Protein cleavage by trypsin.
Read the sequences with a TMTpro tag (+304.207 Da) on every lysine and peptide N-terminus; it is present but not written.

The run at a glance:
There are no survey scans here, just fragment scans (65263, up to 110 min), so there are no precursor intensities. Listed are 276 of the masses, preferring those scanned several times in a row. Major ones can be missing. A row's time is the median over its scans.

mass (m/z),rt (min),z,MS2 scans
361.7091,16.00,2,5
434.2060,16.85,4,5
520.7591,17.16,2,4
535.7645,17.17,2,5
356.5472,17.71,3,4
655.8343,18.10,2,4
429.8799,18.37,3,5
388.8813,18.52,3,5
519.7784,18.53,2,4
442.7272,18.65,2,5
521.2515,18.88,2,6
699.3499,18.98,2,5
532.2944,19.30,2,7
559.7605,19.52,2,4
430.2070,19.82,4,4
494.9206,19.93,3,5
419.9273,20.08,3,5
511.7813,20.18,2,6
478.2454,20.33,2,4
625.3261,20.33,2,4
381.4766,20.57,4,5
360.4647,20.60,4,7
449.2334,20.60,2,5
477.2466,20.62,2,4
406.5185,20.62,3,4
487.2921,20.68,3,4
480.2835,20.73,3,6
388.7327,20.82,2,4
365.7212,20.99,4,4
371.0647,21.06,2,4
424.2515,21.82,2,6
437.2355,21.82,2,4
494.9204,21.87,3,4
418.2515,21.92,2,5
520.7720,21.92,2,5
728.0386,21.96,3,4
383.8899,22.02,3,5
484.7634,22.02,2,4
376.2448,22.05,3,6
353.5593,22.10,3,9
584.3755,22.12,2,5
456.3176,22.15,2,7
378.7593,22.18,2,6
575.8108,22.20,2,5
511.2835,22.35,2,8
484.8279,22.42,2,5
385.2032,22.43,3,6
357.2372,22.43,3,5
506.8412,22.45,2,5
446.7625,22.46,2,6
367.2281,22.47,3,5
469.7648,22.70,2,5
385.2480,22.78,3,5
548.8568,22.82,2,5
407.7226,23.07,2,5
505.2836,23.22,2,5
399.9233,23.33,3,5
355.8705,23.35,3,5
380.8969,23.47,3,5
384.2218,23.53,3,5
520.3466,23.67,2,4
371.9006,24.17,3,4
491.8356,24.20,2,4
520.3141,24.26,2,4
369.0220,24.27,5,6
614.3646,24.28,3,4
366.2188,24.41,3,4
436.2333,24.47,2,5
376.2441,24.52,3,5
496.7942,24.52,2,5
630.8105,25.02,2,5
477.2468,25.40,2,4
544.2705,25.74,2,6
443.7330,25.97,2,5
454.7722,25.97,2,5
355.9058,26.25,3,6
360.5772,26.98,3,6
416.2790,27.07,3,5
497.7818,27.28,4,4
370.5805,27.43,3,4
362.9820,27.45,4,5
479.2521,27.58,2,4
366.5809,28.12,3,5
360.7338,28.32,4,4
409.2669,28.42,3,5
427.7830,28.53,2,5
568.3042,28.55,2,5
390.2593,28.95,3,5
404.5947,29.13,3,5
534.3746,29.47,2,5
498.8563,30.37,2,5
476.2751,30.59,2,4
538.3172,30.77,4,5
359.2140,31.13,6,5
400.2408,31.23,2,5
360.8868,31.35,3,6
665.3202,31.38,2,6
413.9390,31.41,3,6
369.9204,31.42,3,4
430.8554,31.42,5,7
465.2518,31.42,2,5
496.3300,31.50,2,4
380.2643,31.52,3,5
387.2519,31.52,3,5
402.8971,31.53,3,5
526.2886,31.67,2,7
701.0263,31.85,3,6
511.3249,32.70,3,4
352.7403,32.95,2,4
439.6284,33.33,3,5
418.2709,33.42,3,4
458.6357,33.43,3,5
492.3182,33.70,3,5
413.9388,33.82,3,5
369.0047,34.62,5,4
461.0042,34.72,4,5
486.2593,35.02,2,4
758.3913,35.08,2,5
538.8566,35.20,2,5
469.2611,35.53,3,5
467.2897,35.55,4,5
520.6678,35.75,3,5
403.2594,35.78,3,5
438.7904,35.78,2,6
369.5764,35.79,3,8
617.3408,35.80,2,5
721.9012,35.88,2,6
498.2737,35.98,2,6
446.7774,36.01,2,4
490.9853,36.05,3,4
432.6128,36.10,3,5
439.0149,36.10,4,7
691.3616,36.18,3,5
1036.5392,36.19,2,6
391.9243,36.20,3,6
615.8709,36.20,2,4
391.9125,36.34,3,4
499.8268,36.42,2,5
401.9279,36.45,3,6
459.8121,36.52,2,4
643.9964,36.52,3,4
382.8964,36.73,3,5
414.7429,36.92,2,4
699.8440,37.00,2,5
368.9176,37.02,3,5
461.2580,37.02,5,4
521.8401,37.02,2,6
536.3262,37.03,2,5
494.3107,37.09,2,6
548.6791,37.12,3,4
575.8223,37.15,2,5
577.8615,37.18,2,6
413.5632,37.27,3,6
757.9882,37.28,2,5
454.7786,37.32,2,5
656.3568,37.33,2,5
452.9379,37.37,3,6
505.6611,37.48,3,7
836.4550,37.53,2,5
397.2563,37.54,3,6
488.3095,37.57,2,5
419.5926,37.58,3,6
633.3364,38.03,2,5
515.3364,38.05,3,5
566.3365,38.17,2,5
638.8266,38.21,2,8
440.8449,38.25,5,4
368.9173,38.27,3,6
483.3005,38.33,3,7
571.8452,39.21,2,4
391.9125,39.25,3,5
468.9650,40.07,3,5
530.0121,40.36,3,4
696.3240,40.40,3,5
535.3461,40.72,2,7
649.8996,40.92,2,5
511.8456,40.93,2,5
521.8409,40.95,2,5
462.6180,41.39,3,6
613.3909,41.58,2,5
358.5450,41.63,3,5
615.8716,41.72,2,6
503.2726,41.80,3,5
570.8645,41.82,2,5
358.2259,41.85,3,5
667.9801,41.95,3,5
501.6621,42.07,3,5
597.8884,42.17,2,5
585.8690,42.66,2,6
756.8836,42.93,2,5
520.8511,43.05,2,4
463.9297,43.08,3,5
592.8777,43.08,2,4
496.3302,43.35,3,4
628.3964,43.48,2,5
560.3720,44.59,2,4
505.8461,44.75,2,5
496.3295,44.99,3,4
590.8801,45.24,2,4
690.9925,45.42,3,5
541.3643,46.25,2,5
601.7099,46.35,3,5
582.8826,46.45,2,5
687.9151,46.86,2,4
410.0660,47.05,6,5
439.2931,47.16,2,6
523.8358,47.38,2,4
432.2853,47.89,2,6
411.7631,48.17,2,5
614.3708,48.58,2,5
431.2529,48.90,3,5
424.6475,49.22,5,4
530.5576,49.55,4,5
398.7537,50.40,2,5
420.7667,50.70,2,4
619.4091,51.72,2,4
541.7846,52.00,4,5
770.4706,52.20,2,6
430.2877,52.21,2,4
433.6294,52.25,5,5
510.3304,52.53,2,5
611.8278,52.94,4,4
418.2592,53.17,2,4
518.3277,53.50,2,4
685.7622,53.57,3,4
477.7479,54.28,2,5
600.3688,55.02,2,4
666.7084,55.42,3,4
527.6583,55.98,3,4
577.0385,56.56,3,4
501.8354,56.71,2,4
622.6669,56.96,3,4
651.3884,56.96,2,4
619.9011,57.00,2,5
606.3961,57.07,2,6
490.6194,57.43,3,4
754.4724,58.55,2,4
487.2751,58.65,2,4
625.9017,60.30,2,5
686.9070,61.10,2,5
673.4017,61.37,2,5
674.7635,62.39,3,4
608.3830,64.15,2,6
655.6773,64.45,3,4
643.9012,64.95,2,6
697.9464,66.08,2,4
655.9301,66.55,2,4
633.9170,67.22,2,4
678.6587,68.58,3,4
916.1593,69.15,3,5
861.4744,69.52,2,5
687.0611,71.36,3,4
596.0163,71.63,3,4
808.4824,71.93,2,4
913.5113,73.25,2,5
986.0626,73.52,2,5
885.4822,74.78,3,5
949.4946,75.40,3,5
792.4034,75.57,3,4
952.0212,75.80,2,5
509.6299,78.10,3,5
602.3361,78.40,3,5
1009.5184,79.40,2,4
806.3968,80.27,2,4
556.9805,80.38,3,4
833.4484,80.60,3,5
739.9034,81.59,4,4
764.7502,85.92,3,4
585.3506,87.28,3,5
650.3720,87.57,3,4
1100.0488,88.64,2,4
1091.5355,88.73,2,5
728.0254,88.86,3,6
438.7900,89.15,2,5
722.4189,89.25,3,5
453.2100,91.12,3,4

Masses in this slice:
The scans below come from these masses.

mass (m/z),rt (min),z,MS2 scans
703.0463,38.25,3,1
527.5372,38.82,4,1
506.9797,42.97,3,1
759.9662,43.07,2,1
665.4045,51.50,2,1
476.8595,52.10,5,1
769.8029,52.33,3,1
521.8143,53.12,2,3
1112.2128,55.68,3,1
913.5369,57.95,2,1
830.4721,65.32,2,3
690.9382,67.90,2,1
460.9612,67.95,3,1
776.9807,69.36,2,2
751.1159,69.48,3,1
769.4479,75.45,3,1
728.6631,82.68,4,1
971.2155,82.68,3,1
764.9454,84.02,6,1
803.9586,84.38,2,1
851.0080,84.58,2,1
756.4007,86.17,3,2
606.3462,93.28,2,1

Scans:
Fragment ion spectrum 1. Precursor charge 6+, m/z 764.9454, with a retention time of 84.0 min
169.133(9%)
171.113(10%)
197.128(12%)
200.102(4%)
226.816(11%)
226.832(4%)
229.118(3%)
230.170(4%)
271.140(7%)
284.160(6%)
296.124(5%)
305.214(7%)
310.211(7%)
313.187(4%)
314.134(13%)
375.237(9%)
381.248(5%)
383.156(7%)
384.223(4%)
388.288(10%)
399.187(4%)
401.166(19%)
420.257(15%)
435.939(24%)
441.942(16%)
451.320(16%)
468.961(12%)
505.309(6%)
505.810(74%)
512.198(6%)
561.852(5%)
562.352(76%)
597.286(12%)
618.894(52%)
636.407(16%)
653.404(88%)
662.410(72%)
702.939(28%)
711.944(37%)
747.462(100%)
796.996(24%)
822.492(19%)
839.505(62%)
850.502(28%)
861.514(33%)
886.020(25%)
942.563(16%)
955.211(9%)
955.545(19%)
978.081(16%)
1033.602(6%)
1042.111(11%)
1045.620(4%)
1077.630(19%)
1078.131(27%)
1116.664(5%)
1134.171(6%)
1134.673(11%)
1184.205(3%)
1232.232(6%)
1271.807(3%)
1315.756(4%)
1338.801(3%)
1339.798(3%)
Ion assignments:
| m/z | ion |
|---|---|
| 451.320 | y1 |
| 839.505 | y5 |
| 420.257 | y5²⁺ |
| 1271.807 | y6 |
| 636.407 | y6²⁺ |
| 850.502 | y10²⁺ |
| 886.020 | y11²⁺ |
| 942.563 | y12²⁺ |
| 978.081 | y13²⁺ |
| 1042.111 | y14²⁺ |
| 1077.630 | y15²⁺ |
| 1134.171 | y16²⁺ |
| 1232.232 | y18²⁺ |
| 955.211 | y22³⁺ |
| 505.810 | b4²⁺ |
| 562.352 | b5²⁺ |
| 618.894 | b6²⁺ |
| 662.410 | b7²⁺ |
| 711.944 | b8²⁺ |
| 747.462 | b9²⁺ |
| 796.996 | b10²⁺ |
| 861.514 | b11²⁺ |
| 1315.756 | b20²⁺ |
| 1033.602 | y14-NH3²⁺ |
| 653.404 | b7-H2O²⁺ |
| 702.939 | b8-H2O²⁺ |
| 169.133 | int PV-CO |
| 171.113 | int VA |
| 197.128 | int PV |
| 200.102 | int AQ |
| 229.118 | int DL |
| 271.140 | int AQA |
| 284.160 | int SPV |
| 296.124 | int PTD-H2O |
| 310.211 | int PVI |
| 313.187 | int IAQ |
| 314.134 | int PTD |
| 381.248 | int PVIA |
| 384.223 | int IAQA |
| 399.187 | int DSPV |
| 401.166 | int PTDS |
| 597.286 | int PTDSPV |
| 305.214 | whole tag |
| 955.545 | y22³⁺ 13C |
| 1078.131 | y15²⁺ 13C |
| 1134.673 | y16²⁺ 13C |
Candidate peptides:
* GKTDLISVAVEPTDSPVIAQALAGEEIKPGPHK (prob. 99%)

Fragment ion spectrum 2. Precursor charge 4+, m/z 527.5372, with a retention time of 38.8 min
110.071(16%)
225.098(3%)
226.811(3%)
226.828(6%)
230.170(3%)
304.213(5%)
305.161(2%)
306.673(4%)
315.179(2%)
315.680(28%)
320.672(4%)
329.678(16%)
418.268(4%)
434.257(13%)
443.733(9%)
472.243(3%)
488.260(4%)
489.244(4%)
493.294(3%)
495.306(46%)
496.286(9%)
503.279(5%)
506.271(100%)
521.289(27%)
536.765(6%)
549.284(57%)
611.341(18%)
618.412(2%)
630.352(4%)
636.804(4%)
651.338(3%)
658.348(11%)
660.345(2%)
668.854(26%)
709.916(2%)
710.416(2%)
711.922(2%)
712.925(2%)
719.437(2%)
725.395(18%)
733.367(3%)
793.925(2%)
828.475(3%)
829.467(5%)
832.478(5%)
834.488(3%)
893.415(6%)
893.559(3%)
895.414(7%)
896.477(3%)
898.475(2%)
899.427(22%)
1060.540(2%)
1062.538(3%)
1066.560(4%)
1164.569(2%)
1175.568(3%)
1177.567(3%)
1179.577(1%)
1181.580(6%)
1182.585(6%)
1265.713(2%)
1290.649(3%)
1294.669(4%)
Ion assignments:
| m/z | ion |
|---|---|
| 304.213 | y2²⁺ |
| 418.268 | y4²⁺ |
| 611.341 | y8²⁺ |
| 668.854 | y9²⁺ |
| 725.395 | y10²⁺ |
| 793.925 | y11²⁺ |
| 434.257 | b1 |
| 521.289 | b2 |
| 658.348 | b3 |
| 329.678 | b3²⁺ |
| 443.733 | b5²⁺ |
| 472.243 | b6²⁺ |
| 536.765 | b7²⁺ |
| 636.804 | b9²⁺ |
| 719.437 | y3-NH3 |
| 660.345 | y9-NH3²⁺ |
| 503.279 | b2-H2O |
| 320.672 | b3-H2O²⁺ |
| 493.294 | a2 |
| 630.352 | a3 |
| 110.071 | imm H |
Candidate peptides:
* ESHLN[Deamidated]GEAEVEKR (prob. 99%)

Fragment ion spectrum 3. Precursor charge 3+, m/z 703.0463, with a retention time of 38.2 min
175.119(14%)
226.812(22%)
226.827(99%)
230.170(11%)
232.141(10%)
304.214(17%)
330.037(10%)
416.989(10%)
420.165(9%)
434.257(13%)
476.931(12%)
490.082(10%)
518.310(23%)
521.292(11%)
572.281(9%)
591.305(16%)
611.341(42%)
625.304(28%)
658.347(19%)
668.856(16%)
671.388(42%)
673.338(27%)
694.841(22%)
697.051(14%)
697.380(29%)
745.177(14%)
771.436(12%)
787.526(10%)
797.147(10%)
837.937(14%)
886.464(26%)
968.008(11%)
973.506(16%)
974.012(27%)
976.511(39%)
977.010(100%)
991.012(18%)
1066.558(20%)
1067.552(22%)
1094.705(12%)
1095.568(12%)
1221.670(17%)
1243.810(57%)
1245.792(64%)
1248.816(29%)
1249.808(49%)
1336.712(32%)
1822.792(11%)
The same neutral mass as scan 2, at another charge. The peaks in common include scan 2's b1, b2, b3, y2²⁺, y8²⁺ and y9²⁺.
Ion assignments:
| m/z | ion |
|---|---|
| 175.119 | y1 |
| 304.214 | y2²⁺ |
| 518.310 | y6²⁺ |
| 1221.670 | y8 |
| 611.341 | y8²⁺ |
| 1336.712 | y9 |
| 668.856 | y9²⁺ |
| 434.257 | b1 |
| 521.292 | b2 |
| 658.347 | b3 |
| 771.436 | b4 |
| 886.464 | b5 |
| 572.281 | b8²⁺ |
| 697.051 | precursor-H2O³⁺ |
| 697.380 | precursor-NH3³⁺ |
Candidate peptides:
* ESHLN[Deamidated]GEAEVEKR (prob. 99%)

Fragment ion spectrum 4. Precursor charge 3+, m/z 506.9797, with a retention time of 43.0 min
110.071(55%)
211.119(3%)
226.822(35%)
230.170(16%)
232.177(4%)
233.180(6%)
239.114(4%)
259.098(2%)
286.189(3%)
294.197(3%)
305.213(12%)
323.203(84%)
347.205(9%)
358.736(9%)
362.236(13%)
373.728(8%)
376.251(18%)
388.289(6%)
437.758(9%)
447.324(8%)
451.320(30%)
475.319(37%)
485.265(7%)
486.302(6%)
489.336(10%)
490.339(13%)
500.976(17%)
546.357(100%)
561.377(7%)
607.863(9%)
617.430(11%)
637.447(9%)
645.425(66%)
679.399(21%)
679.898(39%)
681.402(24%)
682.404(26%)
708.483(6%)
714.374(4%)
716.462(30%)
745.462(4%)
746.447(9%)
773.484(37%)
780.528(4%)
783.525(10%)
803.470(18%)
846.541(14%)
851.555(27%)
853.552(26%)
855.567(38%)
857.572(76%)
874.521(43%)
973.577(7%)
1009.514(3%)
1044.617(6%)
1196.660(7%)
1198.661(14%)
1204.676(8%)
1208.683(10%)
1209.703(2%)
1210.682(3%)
Ion assignments:
| m/z | ion |
|---|---|
| 451.320 | y1 |
| 323.203 | y3²⁺ |
| 746.447 | y4 |
| 373.728 | y4²⁺ |
| 803.470 | y5 |
| 437.758 | y6²⁺ |
| 973.577 | y7 |
| 1044.617 | y8 |
| 362.236 | b1 |
| 475.319 | b2 |
| 546.357 | b3 |
| 645.425 | b4 |
| 716.462 | b5 |
| 773.484 | b6 |
| 447.324 | a2 |
| 617.430 | a4 |
| 500.976 | precursor-H2O³⁺ |
| 211.119 | int TH-CO |
| 239.114 | int TH |
| 110.071 | imm H |
| 305.213 | whole tag |
Candidate peptides:
* GIAVAGTHGK (prob. 99%)

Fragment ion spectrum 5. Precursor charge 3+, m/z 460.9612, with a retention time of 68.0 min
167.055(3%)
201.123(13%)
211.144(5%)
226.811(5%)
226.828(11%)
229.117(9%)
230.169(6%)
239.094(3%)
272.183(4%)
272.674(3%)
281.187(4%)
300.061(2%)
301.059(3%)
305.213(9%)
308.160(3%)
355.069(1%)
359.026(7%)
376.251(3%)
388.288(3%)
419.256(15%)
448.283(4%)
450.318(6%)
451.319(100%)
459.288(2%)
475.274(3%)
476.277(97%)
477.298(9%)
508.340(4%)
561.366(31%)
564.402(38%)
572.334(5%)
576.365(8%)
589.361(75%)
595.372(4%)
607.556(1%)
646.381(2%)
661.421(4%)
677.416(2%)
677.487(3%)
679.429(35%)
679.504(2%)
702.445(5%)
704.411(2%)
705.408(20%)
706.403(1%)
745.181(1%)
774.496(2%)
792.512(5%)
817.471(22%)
Ion assignments:
| m/z | ion |
|---|---|
| 451.319 | y1 |
| 564.402 | y2 |
| 679.429 | y3 |
| 792.512 | y4 |
| 419.256 | b1 |
| 476.277 | b2 |
| 589.361 | b3 |
| 702.445 | b4 |
| 817.471 | b5 |
| 661.421 | y3-H2O |
| 774.496 | y4-H2O |
| 572.334 | b3-NH3 |
| 448.283 | a2 |
| 561.366 | a3 |
| 201.123 | int ID-CO |
| 229.117 | int ID |
| 305.213 | whole tag |
Candidate peptides:
* NGIIDLK (prob. 98%)

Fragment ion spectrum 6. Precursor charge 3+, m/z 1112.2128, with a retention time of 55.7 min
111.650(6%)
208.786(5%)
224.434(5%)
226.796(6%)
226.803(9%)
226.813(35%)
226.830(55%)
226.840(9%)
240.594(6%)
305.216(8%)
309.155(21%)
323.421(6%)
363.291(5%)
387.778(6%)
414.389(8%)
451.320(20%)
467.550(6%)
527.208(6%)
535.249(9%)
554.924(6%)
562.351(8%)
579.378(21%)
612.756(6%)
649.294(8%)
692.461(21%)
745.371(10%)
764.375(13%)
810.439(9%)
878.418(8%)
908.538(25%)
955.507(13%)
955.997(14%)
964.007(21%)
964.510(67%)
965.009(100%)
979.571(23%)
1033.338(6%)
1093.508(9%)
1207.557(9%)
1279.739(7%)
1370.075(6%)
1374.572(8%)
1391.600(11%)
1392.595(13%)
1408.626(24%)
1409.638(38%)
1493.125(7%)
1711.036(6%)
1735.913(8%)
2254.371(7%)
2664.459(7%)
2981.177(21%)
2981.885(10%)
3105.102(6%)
Ion assignments:
| m/z | ion |
|---|---|
| 451.320 | y1 |
| 579.378 | y2 |
| 692.461 | y3 |
| 908.538 | y5 |
| 979.571 | y6 |
| 964.007 | y15²⁺ |
| 764.375 | b4 |
| 878.418 | b5 |
| 1093.508 | b7 |
| 1207.557 | b8 |
| 1408.626 | b10 |
| 562.351 | y2-NH3 |
| 1391.600 | b10-NH3 |
| 309.155 | int NPP |
| 527.208 | int PENGE |
| 535.249 | int PPNPE |
| 649.294 | int PPNPEN |
| 305.216 | whole tag |
| 1392.595 | b10-NH3 13C |
| 1409.638 | b10 13C |
Candidate peptides:
* SEENNSQNSNPPNPENGEIASEIQK (prob. 90%)

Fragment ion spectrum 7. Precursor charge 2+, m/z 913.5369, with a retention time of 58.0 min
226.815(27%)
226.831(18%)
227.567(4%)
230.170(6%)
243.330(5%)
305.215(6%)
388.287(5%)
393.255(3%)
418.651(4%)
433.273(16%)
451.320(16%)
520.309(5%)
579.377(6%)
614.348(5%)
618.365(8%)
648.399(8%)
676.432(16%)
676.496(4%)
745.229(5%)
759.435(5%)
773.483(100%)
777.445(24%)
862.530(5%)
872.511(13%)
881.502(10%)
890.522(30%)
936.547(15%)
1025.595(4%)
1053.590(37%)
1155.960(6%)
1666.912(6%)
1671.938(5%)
Ion assignments:
| m/z | ion |
|---|---|
| 451.320 | y1 |
| 579.377 | y2 |
| 676.432 | y3 |
| 773.483 | y4 |
| 936.547 | y5 |
| 433.273 | b1 |
| 520.309 | b2 |
| 777.445 | b5 |
| 890.522 | b6 |
| 1053.590 | b7 |
| 759.435 | b5-H2O |
| 872.511 | b6-H2O |
| 862.530 | a6 |
| 1025.595 | a7 |
| 305.215 | whole tag |
Candidate peptides:
* QSGVTIYPPQK (prob. 99%)

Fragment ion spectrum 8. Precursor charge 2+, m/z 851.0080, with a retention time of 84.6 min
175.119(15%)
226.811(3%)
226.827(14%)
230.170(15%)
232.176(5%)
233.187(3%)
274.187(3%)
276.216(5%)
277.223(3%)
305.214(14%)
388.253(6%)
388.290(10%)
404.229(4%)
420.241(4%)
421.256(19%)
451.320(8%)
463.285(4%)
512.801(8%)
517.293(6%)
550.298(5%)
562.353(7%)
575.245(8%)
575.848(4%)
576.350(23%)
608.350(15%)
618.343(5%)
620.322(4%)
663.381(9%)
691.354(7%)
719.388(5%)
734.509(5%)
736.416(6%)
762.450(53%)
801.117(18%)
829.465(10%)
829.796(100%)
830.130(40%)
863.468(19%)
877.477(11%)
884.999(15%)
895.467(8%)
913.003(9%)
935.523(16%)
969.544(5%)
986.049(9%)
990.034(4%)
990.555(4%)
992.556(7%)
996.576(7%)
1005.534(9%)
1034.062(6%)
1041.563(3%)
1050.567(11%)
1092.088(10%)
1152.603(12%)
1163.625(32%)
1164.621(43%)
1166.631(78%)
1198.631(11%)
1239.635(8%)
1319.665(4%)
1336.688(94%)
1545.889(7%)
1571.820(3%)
Ion assignments:
| m/z | ion |
|---|---|
| 451.320 | y1 |
| 734.509 | y4 |
| 420.241 | b1 |
| 620.322 | b3 |
| 691.354 | b4 |
| 463.285 | a2 |
| 305.214 | whole tag |
Candidate peptides:
* DAEALYGLLK (prob. 90%)

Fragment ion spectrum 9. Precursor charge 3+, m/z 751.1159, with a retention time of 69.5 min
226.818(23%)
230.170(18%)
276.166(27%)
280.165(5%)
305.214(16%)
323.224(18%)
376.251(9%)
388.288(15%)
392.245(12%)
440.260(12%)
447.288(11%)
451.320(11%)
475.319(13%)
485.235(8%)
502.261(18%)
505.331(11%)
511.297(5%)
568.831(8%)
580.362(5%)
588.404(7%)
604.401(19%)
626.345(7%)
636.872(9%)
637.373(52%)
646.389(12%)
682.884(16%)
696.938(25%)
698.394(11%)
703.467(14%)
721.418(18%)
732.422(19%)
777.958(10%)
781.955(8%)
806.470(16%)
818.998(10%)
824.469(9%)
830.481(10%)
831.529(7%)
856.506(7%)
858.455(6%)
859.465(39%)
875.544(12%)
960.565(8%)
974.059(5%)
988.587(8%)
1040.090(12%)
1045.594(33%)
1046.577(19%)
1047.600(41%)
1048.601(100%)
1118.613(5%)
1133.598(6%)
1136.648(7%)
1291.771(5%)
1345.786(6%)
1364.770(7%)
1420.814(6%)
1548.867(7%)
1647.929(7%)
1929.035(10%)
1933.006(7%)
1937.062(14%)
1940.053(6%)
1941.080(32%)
Ion assignments:
| m/z | ion |
|---|---|
| 276.166 | y2 |
| 502.261 | y4 |
| 859.465 | y7 |
| 1291.771 | y8 |
| 646.389 | y8²⁺ |
| 1420.814 | y9 |
| 1548.867 | y10 |
| 1647.929 | y11 |
| 824.469 | y11²⁺ |
| 392.245 | b1 |
| 505.331 | b2 |
| 604.401 | b3 |
| 703.467 | b4 |
| 831.529 | b5 |
| 960.565 | b6 |
| 696.938 | b7²⁺ |
| 818.998 | b9²⁺ |
| 875.544 | b10²⁺ |
| 988.587 | b12²⁺ |
| 485.235 | y4-NH3 |
| 637.373 | y8-H2O²⁺ |
| 806.470 | int EKPF |
| 305.214 | whole tag |
Candidate peptides:
* SIVVQEKPFLPETR (prob. 99%)

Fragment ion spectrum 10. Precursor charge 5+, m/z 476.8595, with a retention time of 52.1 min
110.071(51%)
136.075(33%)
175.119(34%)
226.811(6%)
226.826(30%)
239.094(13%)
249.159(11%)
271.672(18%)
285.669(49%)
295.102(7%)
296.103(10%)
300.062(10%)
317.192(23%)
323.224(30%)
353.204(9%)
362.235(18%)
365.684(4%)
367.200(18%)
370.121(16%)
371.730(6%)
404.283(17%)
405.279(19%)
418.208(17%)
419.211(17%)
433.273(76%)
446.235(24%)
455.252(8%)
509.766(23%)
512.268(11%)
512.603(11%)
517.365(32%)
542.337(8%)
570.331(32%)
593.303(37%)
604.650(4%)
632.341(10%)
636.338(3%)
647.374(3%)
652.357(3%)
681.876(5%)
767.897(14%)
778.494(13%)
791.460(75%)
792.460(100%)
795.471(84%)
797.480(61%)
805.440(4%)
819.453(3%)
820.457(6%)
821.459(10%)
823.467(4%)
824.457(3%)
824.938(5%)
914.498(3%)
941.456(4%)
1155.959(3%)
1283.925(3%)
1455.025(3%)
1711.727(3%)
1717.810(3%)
Ion assignments:
| m/z | ion |
|---|---|
| 175.119 | y1 |
| 433.273 | b1 |
| 570.331 | b2 |
| 285.669 | b2²⁺ |
| 367.200 | b3²⁺ |
| 632.341 | b8²⁺ |
| 405.279 | a1 |
| 542.337 | a2 |
| 110.071 | imm H |
| 136.075 | imm Y |
Candidate peptides:
* QHYFLVNGDRQVTETLR (prob. 50%)
* another sequence or form (prob. 50%)

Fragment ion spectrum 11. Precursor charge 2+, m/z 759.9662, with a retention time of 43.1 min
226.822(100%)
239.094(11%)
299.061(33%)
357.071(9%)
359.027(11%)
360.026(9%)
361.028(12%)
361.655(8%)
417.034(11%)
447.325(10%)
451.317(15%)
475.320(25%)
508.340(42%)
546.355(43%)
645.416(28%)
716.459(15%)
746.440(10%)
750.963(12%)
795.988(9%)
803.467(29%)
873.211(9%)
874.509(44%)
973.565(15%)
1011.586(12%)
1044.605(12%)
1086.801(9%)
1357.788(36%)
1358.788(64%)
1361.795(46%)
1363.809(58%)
Same neutral mass as scan 4, at another charge and at about the same time. Shared peaks include scan 4's b3, b4, b5, y1, y4, y5, y7 and y8.
Ion assignments:
| m/z | ion |
|---|---|
| 451.317 | y1 |
| 508.340 | y2 |
| 746.440 | y4 |
| 803.467 | y5 |
| 874.509 | y6 |
| 973.565 | y7 |
| 1044.605 | y8 |
| 475.320 | b2 |
| 546.355 | b3 |
| 645.416 | b4 |
| 716.459 | b5 |
| 1011.586 | b8 |
| 447.325 | a2 |
| 750.963 | precursor-H2O²⁺ |
Candidate peptides:
* GIAVAGTHGK (prob. 99%)

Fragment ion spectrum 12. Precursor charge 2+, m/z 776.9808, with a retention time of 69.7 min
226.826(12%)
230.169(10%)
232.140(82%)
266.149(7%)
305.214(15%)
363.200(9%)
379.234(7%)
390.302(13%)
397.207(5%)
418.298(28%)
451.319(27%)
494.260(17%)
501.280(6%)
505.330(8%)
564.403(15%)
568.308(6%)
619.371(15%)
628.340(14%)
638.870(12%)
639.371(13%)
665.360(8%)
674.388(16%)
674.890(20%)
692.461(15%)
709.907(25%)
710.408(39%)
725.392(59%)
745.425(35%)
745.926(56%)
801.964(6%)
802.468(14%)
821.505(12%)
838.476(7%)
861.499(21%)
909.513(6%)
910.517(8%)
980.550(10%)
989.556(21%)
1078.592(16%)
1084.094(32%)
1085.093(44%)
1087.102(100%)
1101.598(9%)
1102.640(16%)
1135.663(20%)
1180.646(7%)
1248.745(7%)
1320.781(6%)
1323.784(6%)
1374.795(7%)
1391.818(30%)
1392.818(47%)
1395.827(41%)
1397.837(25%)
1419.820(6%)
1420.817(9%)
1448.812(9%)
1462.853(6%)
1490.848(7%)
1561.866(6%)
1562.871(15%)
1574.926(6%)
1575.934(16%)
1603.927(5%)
Ion assignments:
| m/z | ion |
|---|---|
| 451.319 | y1 |
| 564.403 | y2 |
| 692.461 | y3 |
| 821.505 | y4 |
| 1135.663 | y7 |
| 418.298 | b1 |
| 505.330 | b2 |
| 619.371 | b3 |
| 861.499 | b5 |
| 989.556 | b6 |
| 1102.640 | b7 |
| 390.302 | a1 |
| 305.214 | whole tag |
Candidate peptides:
* ISNLEQLK (prob. 99%)
Apparently also in the isolation window: GFTRPTAIQAAAIPPALDGR [z=3] - y2 232.140, y6 628.340, y7 725.392, y8 838.476, y9 909.513, y10 980.550, y16 1561.866

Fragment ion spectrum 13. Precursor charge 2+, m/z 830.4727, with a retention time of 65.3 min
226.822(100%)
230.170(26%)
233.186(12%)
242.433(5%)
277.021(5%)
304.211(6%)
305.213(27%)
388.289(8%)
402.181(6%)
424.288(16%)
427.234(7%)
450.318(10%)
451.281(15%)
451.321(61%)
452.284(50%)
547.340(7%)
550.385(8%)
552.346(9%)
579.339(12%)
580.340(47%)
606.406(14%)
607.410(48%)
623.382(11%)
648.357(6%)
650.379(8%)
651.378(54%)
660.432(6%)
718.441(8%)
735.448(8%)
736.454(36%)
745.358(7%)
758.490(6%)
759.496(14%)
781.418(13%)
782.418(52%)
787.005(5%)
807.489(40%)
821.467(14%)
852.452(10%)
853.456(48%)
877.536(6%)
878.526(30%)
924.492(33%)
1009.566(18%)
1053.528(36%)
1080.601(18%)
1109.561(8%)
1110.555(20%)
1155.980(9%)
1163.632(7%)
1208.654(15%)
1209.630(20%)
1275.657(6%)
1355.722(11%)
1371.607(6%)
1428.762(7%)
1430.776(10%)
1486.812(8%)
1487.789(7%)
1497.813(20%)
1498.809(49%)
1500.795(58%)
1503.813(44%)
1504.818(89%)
Ion assignments:
| m/z | ion |
|---|---|
| 451.321 | y1 |
| 550.385 | y2 |
| 607.410 | y3 |
| 736.454 | y4 |
| 807.489 | y5 |
| 878.526 | y6 |
| 1009.566 | y7 |
| 1080.601 | y8 |
| 1208.654 | y9 |
| 452.284 | b1 |
| 580.340 | b2 |
| 651.378 | b3 |
| 782.418 | b4 |
| 853.456 | b5 |
| 924.492 | b6 |
| 1053.528 | b7 |
| 1110.555 | b8 |
| 1209.630 | b9 |
| 718.441 | y4-H2O |
| 424.288 | a1 |
| 552.346 | a2 |
| 623.382 | a3 |
| 821.467 | precursor-H2O²⁺ |
| 402.181 | int QAMA |
| 305.213 | whole tag |
Candidate peptides:
* FQAMAAEGVK (prob. 99%)

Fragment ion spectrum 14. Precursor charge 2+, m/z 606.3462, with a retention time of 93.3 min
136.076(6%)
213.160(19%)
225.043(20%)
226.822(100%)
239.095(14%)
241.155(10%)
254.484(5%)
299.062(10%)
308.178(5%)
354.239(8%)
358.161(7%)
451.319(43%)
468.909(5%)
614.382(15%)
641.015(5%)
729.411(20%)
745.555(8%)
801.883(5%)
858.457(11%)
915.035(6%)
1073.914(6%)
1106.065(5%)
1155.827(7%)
Ion assignments: nothing assigned
Candidate peptides: no peptide assigned

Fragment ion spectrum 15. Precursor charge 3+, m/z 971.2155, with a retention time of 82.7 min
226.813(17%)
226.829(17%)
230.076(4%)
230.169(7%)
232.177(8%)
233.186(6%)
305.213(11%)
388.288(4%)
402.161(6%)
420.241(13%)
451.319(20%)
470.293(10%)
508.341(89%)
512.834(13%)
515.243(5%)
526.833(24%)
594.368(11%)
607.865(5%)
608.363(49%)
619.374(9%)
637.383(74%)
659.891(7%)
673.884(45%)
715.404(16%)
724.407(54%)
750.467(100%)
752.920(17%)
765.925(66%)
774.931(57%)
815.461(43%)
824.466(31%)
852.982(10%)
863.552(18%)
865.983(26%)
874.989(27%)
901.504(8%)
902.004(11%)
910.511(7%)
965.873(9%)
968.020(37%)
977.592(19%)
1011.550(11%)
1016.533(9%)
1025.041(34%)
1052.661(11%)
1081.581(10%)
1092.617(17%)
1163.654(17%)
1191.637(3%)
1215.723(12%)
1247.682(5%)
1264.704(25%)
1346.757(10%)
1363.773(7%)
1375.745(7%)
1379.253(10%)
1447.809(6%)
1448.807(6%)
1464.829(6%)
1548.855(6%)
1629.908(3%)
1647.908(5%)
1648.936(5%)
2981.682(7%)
Ion assignments:
| m/z | ion |
|---|---|
| 451.319 | y1 |
| 508.341 | y2 |
| 637.383 | y3 |
| 750.467 | y4 |
| 863.552 | y5 |
| 977.592 | y6 |
| 1092.617 | y7 |
| 1163.654 | y8 |
| 1264.704 | y9 |
| 1363.773 | y10 |
| 1464.829 | y11 |
| 420.241 | b1 |
| 470.293 | b3²⁺ |
| 1052.661 | b4 |
| 526.833 | b4²⁺ |
| 1215.723 | b5 |
| 608.363 | b5²⁺ |
| 1346.757 | b6 |
| 673.884 | b6²⁺ |
| 1447.809 | b7 |
| 724.407 | b7²⁺ |
| 1548.855 | b8 |
| 774.931 | b8²⁺ |
| 824.466 | b9²⁺ |
| 874.989 | b10²⁺ |
| 910.511 | b11²⁺ |
| 968.020 | b12²⁺ |
| 1025.041 | b13²⁺ |
| 1081.581 | b14²⁺ |
| 619.374 | y3-H2O |
| 1247.682 | y9-NH3 |
| 715.404 | b7-H2O²⁺ |
| 765.925 | b8-H2O²⁺ |
| 1629.908 | b9-H2O |
| 815.461 | b9-H2O²⁺ |
| 865.983 | b10-H2O²⁺ |
| 901.504 | b11-H2O²⁺ |
| 1016.533 | b13-NH3²⁺ |
| 230.076 | int DN |
| 402.161 | int TADN |
| 305.213 | whole tag |
| 902.004 | b11-H2O²⁺ 13C |
| 1448.807 | b7 13C |
Candidate peptides:
* DKSLYMTTVTADNILEGK (prob. 99%)

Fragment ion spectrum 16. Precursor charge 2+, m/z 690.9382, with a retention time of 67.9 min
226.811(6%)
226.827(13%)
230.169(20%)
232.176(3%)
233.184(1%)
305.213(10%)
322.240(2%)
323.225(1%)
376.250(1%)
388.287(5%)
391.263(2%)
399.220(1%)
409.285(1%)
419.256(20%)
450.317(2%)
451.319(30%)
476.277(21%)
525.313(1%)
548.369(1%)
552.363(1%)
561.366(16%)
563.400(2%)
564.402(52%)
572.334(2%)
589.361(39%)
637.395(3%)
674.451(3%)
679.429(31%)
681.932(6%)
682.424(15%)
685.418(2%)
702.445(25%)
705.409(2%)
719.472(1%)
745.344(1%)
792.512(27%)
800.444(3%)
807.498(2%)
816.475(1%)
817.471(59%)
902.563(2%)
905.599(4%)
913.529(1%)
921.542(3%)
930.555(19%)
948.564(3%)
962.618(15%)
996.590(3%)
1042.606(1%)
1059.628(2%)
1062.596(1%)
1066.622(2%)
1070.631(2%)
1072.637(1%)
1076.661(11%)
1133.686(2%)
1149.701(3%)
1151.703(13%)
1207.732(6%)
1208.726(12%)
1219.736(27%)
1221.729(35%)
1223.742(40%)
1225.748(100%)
The same neutral mass as scan 5, at another charge and at about the same time. Recurring here: scan 5's b2, b3, b4, b5, y1, y2, y3 and y4.
Ion assignments:
| m/z | ion |
|---|---|
| 451.319 | y1 |
| 564.402 | y2 |
| 679.429 | y3 |
| 792.512 | y4 |
| 905.599 | y5 |
| 962.618 | y6 |
| 419.256 | b1 |
| 476.277 | b2 |
| 589.361 | b3 |
| 702.445 | b4 |
| 817.471 | b5 |
| 930.555 | b6 |
| 572.334 | b3-NH3 |
| 685.418 | b4-NH3 |
| 800.444 | b5-NH3 |
| 913.529 | b6-NH3 |
| 391.263 | a1 |
| 561.366 | a3 |
| 674.451 | a4 |
| 902.563 | a6 |
| 681.932 | precursor-H2O²⁺ |
| 682.424 | precursor-NH3²⁺ |
| 399.220 | int GIID |
| 305.213 | whole tag |
Candidate peptides:
* NGIIDLK (prob. 99%)

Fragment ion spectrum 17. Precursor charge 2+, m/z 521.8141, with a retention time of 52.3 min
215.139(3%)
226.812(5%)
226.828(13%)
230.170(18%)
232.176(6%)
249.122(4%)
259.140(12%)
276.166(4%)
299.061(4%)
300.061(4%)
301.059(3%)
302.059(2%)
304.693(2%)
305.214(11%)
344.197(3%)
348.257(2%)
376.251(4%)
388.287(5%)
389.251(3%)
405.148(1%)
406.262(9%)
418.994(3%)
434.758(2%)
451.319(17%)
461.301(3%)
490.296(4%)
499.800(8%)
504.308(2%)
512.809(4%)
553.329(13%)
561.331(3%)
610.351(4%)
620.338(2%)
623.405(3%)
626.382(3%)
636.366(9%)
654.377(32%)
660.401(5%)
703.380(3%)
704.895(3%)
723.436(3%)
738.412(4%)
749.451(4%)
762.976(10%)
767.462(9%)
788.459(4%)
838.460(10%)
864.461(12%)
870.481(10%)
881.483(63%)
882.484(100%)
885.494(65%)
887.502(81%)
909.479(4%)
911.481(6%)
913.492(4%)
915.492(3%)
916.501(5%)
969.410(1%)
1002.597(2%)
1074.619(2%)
Ion assignments: nothing assigned
Candidate peptides: no reliable match

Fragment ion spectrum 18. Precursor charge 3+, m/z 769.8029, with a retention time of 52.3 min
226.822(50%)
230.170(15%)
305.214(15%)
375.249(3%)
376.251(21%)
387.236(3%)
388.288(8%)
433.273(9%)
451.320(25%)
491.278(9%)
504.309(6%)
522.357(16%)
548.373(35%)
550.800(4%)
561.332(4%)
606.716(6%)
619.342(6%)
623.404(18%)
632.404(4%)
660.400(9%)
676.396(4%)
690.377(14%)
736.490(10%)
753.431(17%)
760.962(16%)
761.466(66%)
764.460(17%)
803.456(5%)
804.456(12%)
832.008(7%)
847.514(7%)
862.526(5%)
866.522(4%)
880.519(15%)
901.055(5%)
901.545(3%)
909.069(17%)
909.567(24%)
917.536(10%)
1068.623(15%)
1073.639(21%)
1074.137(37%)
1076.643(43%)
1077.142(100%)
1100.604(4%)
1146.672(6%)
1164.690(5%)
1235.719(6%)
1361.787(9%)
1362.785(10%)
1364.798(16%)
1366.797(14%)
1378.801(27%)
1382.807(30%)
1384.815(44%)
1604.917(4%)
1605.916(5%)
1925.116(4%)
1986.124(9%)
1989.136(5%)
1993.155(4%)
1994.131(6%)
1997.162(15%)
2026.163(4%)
Ion assignments:
| m/z | ion |
|---|---|
| 451.320 | y1 |
| 548.373 | y2 |
| 909.069 | y10²⁺ |
| 376.251 | b1 |
| 491.278 | b2 |
| 1100.604 | b7 |
| 550.800 | b7²⁺ |
| 880.519 | b10²⁺ |
| 305.214 | whole tag |
| 909.567 | y10²⁺ 13C |
Candidate peptides:
* ADNRLPENLKPK (prob. 90%)

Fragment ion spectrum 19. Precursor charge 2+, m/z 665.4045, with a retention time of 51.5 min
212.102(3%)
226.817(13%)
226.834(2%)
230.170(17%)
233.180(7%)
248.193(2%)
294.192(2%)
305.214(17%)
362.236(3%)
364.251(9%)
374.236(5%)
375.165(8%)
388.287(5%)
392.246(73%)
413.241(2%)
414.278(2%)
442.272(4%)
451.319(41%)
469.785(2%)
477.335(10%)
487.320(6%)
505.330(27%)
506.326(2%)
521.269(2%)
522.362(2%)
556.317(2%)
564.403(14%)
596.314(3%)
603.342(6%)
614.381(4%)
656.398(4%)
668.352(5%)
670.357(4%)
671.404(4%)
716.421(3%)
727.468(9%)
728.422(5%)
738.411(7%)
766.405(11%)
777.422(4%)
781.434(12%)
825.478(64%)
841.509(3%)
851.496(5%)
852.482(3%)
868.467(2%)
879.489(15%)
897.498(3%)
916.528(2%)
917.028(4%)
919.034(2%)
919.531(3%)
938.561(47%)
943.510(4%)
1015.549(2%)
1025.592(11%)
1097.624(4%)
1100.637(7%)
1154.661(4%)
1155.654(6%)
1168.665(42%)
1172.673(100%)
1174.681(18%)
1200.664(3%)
Ion assignments:
| m/z | ion |
|---|---|
| 451.319 | y1 |
| 614.381 | y2 |
| 671.404 | y3 |
| 728.422 | y4 |
| 825.478 | y5 |
| 413.241 | y5²⁺ |
| 938.561 | y6 |
| 469.785 | y6²⁺ |
| 392.246 | b1 |
| 505.330 | b2 |
| 716.421 | b5 |
| 879.489 | b6 |
| 487.320 | b2-H2O |
| 364.251 | a1 |
| 477.335 | a2 |
| 851.496 | a6 |
| 656.398 | precursor-H2O²⁺ |
| 212.102 | int PGG |
| 375.165 | int PGGY |
| 305.214 | whole tag |
Candidate peptides:
* SIPGGYK (prob. 99%)

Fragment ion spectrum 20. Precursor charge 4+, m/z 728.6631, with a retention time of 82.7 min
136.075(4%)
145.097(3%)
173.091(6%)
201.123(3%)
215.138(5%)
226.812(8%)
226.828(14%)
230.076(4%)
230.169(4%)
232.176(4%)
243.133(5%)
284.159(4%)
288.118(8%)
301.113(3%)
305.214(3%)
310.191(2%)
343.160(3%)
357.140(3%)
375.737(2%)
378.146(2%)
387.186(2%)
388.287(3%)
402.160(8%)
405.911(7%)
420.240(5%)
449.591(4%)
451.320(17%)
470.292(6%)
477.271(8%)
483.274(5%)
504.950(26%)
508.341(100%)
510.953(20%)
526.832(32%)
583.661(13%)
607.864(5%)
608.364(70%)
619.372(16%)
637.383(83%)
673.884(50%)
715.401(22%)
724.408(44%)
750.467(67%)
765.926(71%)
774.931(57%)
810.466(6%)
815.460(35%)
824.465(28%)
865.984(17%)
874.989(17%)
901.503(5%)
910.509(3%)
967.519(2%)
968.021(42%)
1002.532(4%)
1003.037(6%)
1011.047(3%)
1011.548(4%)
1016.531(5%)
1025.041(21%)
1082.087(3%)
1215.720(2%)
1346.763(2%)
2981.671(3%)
The same neutral mass as scan 15, in a different charge state and at about the same time. The peaks in common include scan 15's b10²⁺, b11²⁺, b12²⁺, b13²⁺, y1, y2, y3 and y4.
Ion assignments:
| m/z | ion |
|---|---|
| 451.320 | y1 |
| 508.341 | y2 |
| 637.383 | y3 |
| 750.467 | y4 |
| 375.737 | y4²⁺ |
| 420.240 | b1 |
| 470.292 | b3²⁺ |
| 526.832 | b4²⁺ |
| 1215.720 | b5 |
| 608.364 | b5²⁺ |
| 1346.763 | b6 |
| 673.884 | b6²⁺ |
| 724.408 | b7²⁺ |
| 774.931 | b8²⁺ |
| 824.465 | b9²⁺ |
| 874.989 | b10²⁺ |
| 910.509 | b11²⁺ |
| 968.021 | b12²⁺ |
| 1025.041 | b13²⁺ |
| 619.372 | y3-H2O |
| 310.191 | y3-H2O²⁺ |
| 715.401 | b7-H2O²⁺ |
| 765.926 | b8-H2O²⁺ |
| 815.460 | b9-H2O²⁺ |
| 865.984 | b10-H2O²⁺ |
| 901.503 | b11-H2O²⁺ |
| 1016.531 | b13-NH3²⁺ |
| 145.097 | int TA-CO |
| 173.091 | int TA |
| 201.123 | int SL |
| 215.138 | int LE-CO |
| 230.076 | int DN |
| 243.133 | int LE |
| 288.118 | int TAD |
| 301.113 | int ADN |
| 343.160 | int DNI |
| 387.186 | int VTAD |
| 402.160 | int TADN |
| 136.075 | imm Y |
| 305.214 | whole tag |
Candidate peptides:
* DKSLYMTTVTADNILEGK (prob. 99%)

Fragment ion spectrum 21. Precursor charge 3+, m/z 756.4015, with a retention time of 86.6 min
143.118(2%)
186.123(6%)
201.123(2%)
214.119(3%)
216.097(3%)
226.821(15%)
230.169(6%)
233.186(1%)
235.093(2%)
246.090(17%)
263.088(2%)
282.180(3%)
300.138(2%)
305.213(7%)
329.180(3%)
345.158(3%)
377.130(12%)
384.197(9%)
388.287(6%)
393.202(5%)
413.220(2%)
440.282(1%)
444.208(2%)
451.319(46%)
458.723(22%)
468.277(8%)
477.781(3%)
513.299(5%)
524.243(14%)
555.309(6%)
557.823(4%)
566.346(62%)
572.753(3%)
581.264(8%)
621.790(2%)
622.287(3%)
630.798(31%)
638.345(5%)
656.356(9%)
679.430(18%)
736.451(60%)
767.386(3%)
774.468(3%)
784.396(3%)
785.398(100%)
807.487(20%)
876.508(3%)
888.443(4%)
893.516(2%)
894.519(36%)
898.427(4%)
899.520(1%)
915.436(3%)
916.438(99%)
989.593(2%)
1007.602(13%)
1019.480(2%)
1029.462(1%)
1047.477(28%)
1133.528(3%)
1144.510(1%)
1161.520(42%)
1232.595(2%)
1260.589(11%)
Ion assignments:
| m/z | ion |
|---|---|
| 451.319 | y1 |
| 566.346 | y2 |
| 679.430 | y3 |
| 736.451 | y4 |
| 807.487 | y5 |
| 894.519 | y6 |
| 1007.602 | y7 |
| 468.277 | b1 |
| 555.309 | b2 |
| 656.356 | b3 |
| 785.398 | b4 |
| 916.438 | b5 |
| 1047.477 | b6 |
| 1161.520 | b7 |
| 1260.589 | b8 |
| 876.508 | y6-H2O |
| 989.593 | y7-H2O |
| 638.345 | b3-H2O |
| 767.386 | b4-H2O |
| 898.427 | b5-H2O |
| 1029.462 | b6-H2O |
| 440.282 | a1 |
| 888.443 | a5 |
| 1019.480 | a6 |
| 1133.528 | a7 |
| 1232.595 | a8 |
| 186.123 | int NV-CO |
| 201.123 | int IS |
| 214.119 | int NV |
| 216.097 | int SAG |
| 235.093 | int MM-CO |
| 246.090 | int MN |
| 263.088 | int MM |
| 329.180 | int ISAG |
| 345.158 | int MNV |
| 377.130 | int MMN |
| 305.213 | whole tag |
Candidate peptides:
* YSTEMMNVISAGLDK (prob. 99%)

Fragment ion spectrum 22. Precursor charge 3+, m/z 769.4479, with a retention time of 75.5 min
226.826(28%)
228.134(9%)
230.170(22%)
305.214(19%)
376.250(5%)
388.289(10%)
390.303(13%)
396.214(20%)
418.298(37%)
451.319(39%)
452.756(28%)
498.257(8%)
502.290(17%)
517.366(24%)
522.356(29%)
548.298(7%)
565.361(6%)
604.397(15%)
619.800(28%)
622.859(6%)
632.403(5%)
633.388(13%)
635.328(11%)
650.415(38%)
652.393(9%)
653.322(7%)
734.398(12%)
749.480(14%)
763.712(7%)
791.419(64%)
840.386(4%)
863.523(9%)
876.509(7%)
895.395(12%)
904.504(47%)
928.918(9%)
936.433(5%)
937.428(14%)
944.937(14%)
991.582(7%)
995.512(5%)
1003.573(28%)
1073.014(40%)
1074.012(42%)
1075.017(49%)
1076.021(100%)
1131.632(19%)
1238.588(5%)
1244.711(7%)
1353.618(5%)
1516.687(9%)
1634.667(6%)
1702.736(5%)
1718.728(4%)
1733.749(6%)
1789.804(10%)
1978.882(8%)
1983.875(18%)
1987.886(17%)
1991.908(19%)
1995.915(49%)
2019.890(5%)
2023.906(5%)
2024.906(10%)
Ion assignments:
| m/z | ion |
|---|---|
| 451.319 | y1 |
| 522.356 | y2 |
| 650.415 | y3 |
| 749.480 | y4 |
| 863.523 | y5 |
| 991.582 | y6 |
| 376.250 | b1 |
| 548.298 | b3 |
| 635.328 | b4 |
| 734.398 | b5 |
| 791.419 | b6 |
| 904.504 | b7 |
| 1003.573 | b8 |
| 1131.632 | b9 |
| 1244.711 | b10 |
| 632.403 | y3-H2O |
| 633.388 | y3-NH3 |
| 876.509 | a7 |
| 305.214 | whole tag |
Candidate peptides:
* AGDSVGLVQIAQNVQAK (prob. 99%)

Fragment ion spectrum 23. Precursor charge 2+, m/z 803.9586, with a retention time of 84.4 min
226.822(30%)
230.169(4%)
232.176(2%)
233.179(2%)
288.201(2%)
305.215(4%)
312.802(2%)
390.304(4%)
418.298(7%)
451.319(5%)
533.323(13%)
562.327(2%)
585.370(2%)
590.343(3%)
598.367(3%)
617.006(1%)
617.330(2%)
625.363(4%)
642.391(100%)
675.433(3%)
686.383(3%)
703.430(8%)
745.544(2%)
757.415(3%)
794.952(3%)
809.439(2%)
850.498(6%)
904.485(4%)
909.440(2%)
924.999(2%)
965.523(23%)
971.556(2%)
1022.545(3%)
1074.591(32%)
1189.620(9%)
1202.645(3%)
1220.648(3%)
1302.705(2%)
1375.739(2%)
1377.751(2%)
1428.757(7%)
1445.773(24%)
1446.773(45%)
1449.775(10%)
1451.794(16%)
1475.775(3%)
Ion assignments:
| m/z | ion |
|---|---|
| 288.201 | y2 |
| 585.370 | y5 |
| 642.391 | y6 |
| 757.415 | y7 |
| 904.485 | y8 |
| 1074.591 | y10 |
| 1189.620 | y11 |
| 418.298 | b1 |
| 533.323 | b2 |
| 590.343 | b3 |
| 703.430 | b4 |
| 850.498 | b5 |
| 965.523 | b6 |
| 1022.545 | b7 |
| 1220.648 | b9 |
| 625.363 | y6-NH3 |
| 1202.645 | b9-H2O |
| 390.304 | a1 |
| 675.433 | a4 |
| 794.952 | precursor-H2O²⁺ |
| 305.215 | whole tag |
Candidate peptides:
* LDGLFDGPTVIR (prob. 99%)

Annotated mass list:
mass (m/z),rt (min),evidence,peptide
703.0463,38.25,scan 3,ESHLN[Deamidated]GEAEVEKR
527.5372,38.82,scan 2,ESHLN[Deamidated]GEAEVEKR
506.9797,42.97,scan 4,GIAVAGTHGK
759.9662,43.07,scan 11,GIAVAGTHGK
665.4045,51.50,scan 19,SIPGGYK
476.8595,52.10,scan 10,QHYFLVNGDRQVTETLR (uncertain)
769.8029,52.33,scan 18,ADNRLPENLKPK
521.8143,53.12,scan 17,unlabelled
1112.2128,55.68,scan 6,SEENNSQNSNPPNPENGEIASEIQK
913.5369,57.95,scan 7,QSGVTIYPPQK
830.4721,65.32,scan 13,FQAMAAEGVK
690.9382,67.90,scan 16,NGIIDLK
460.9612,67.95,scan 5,NGIIDLK
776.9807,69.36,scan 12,ISNLEQLK
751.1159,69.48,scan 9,SIVVQEKPFLPETR
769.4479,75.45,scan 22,AGDSVGLVQIAQNVQAK
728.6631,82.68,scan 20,DKSLYMTTVTADNILEGK
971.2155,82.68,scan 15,DKSLYMTTVTADNILEGK
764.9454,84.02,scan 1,GKTDLISVAVEPTDSPVIAQALAGEEIKPGPHK
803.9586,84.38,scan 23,LDGLFDGPTVIR
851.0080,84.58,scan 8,DAEALYGLLK
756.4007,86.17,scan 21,YSTEMMNVISAGLDK
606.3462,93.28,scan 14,unlabelled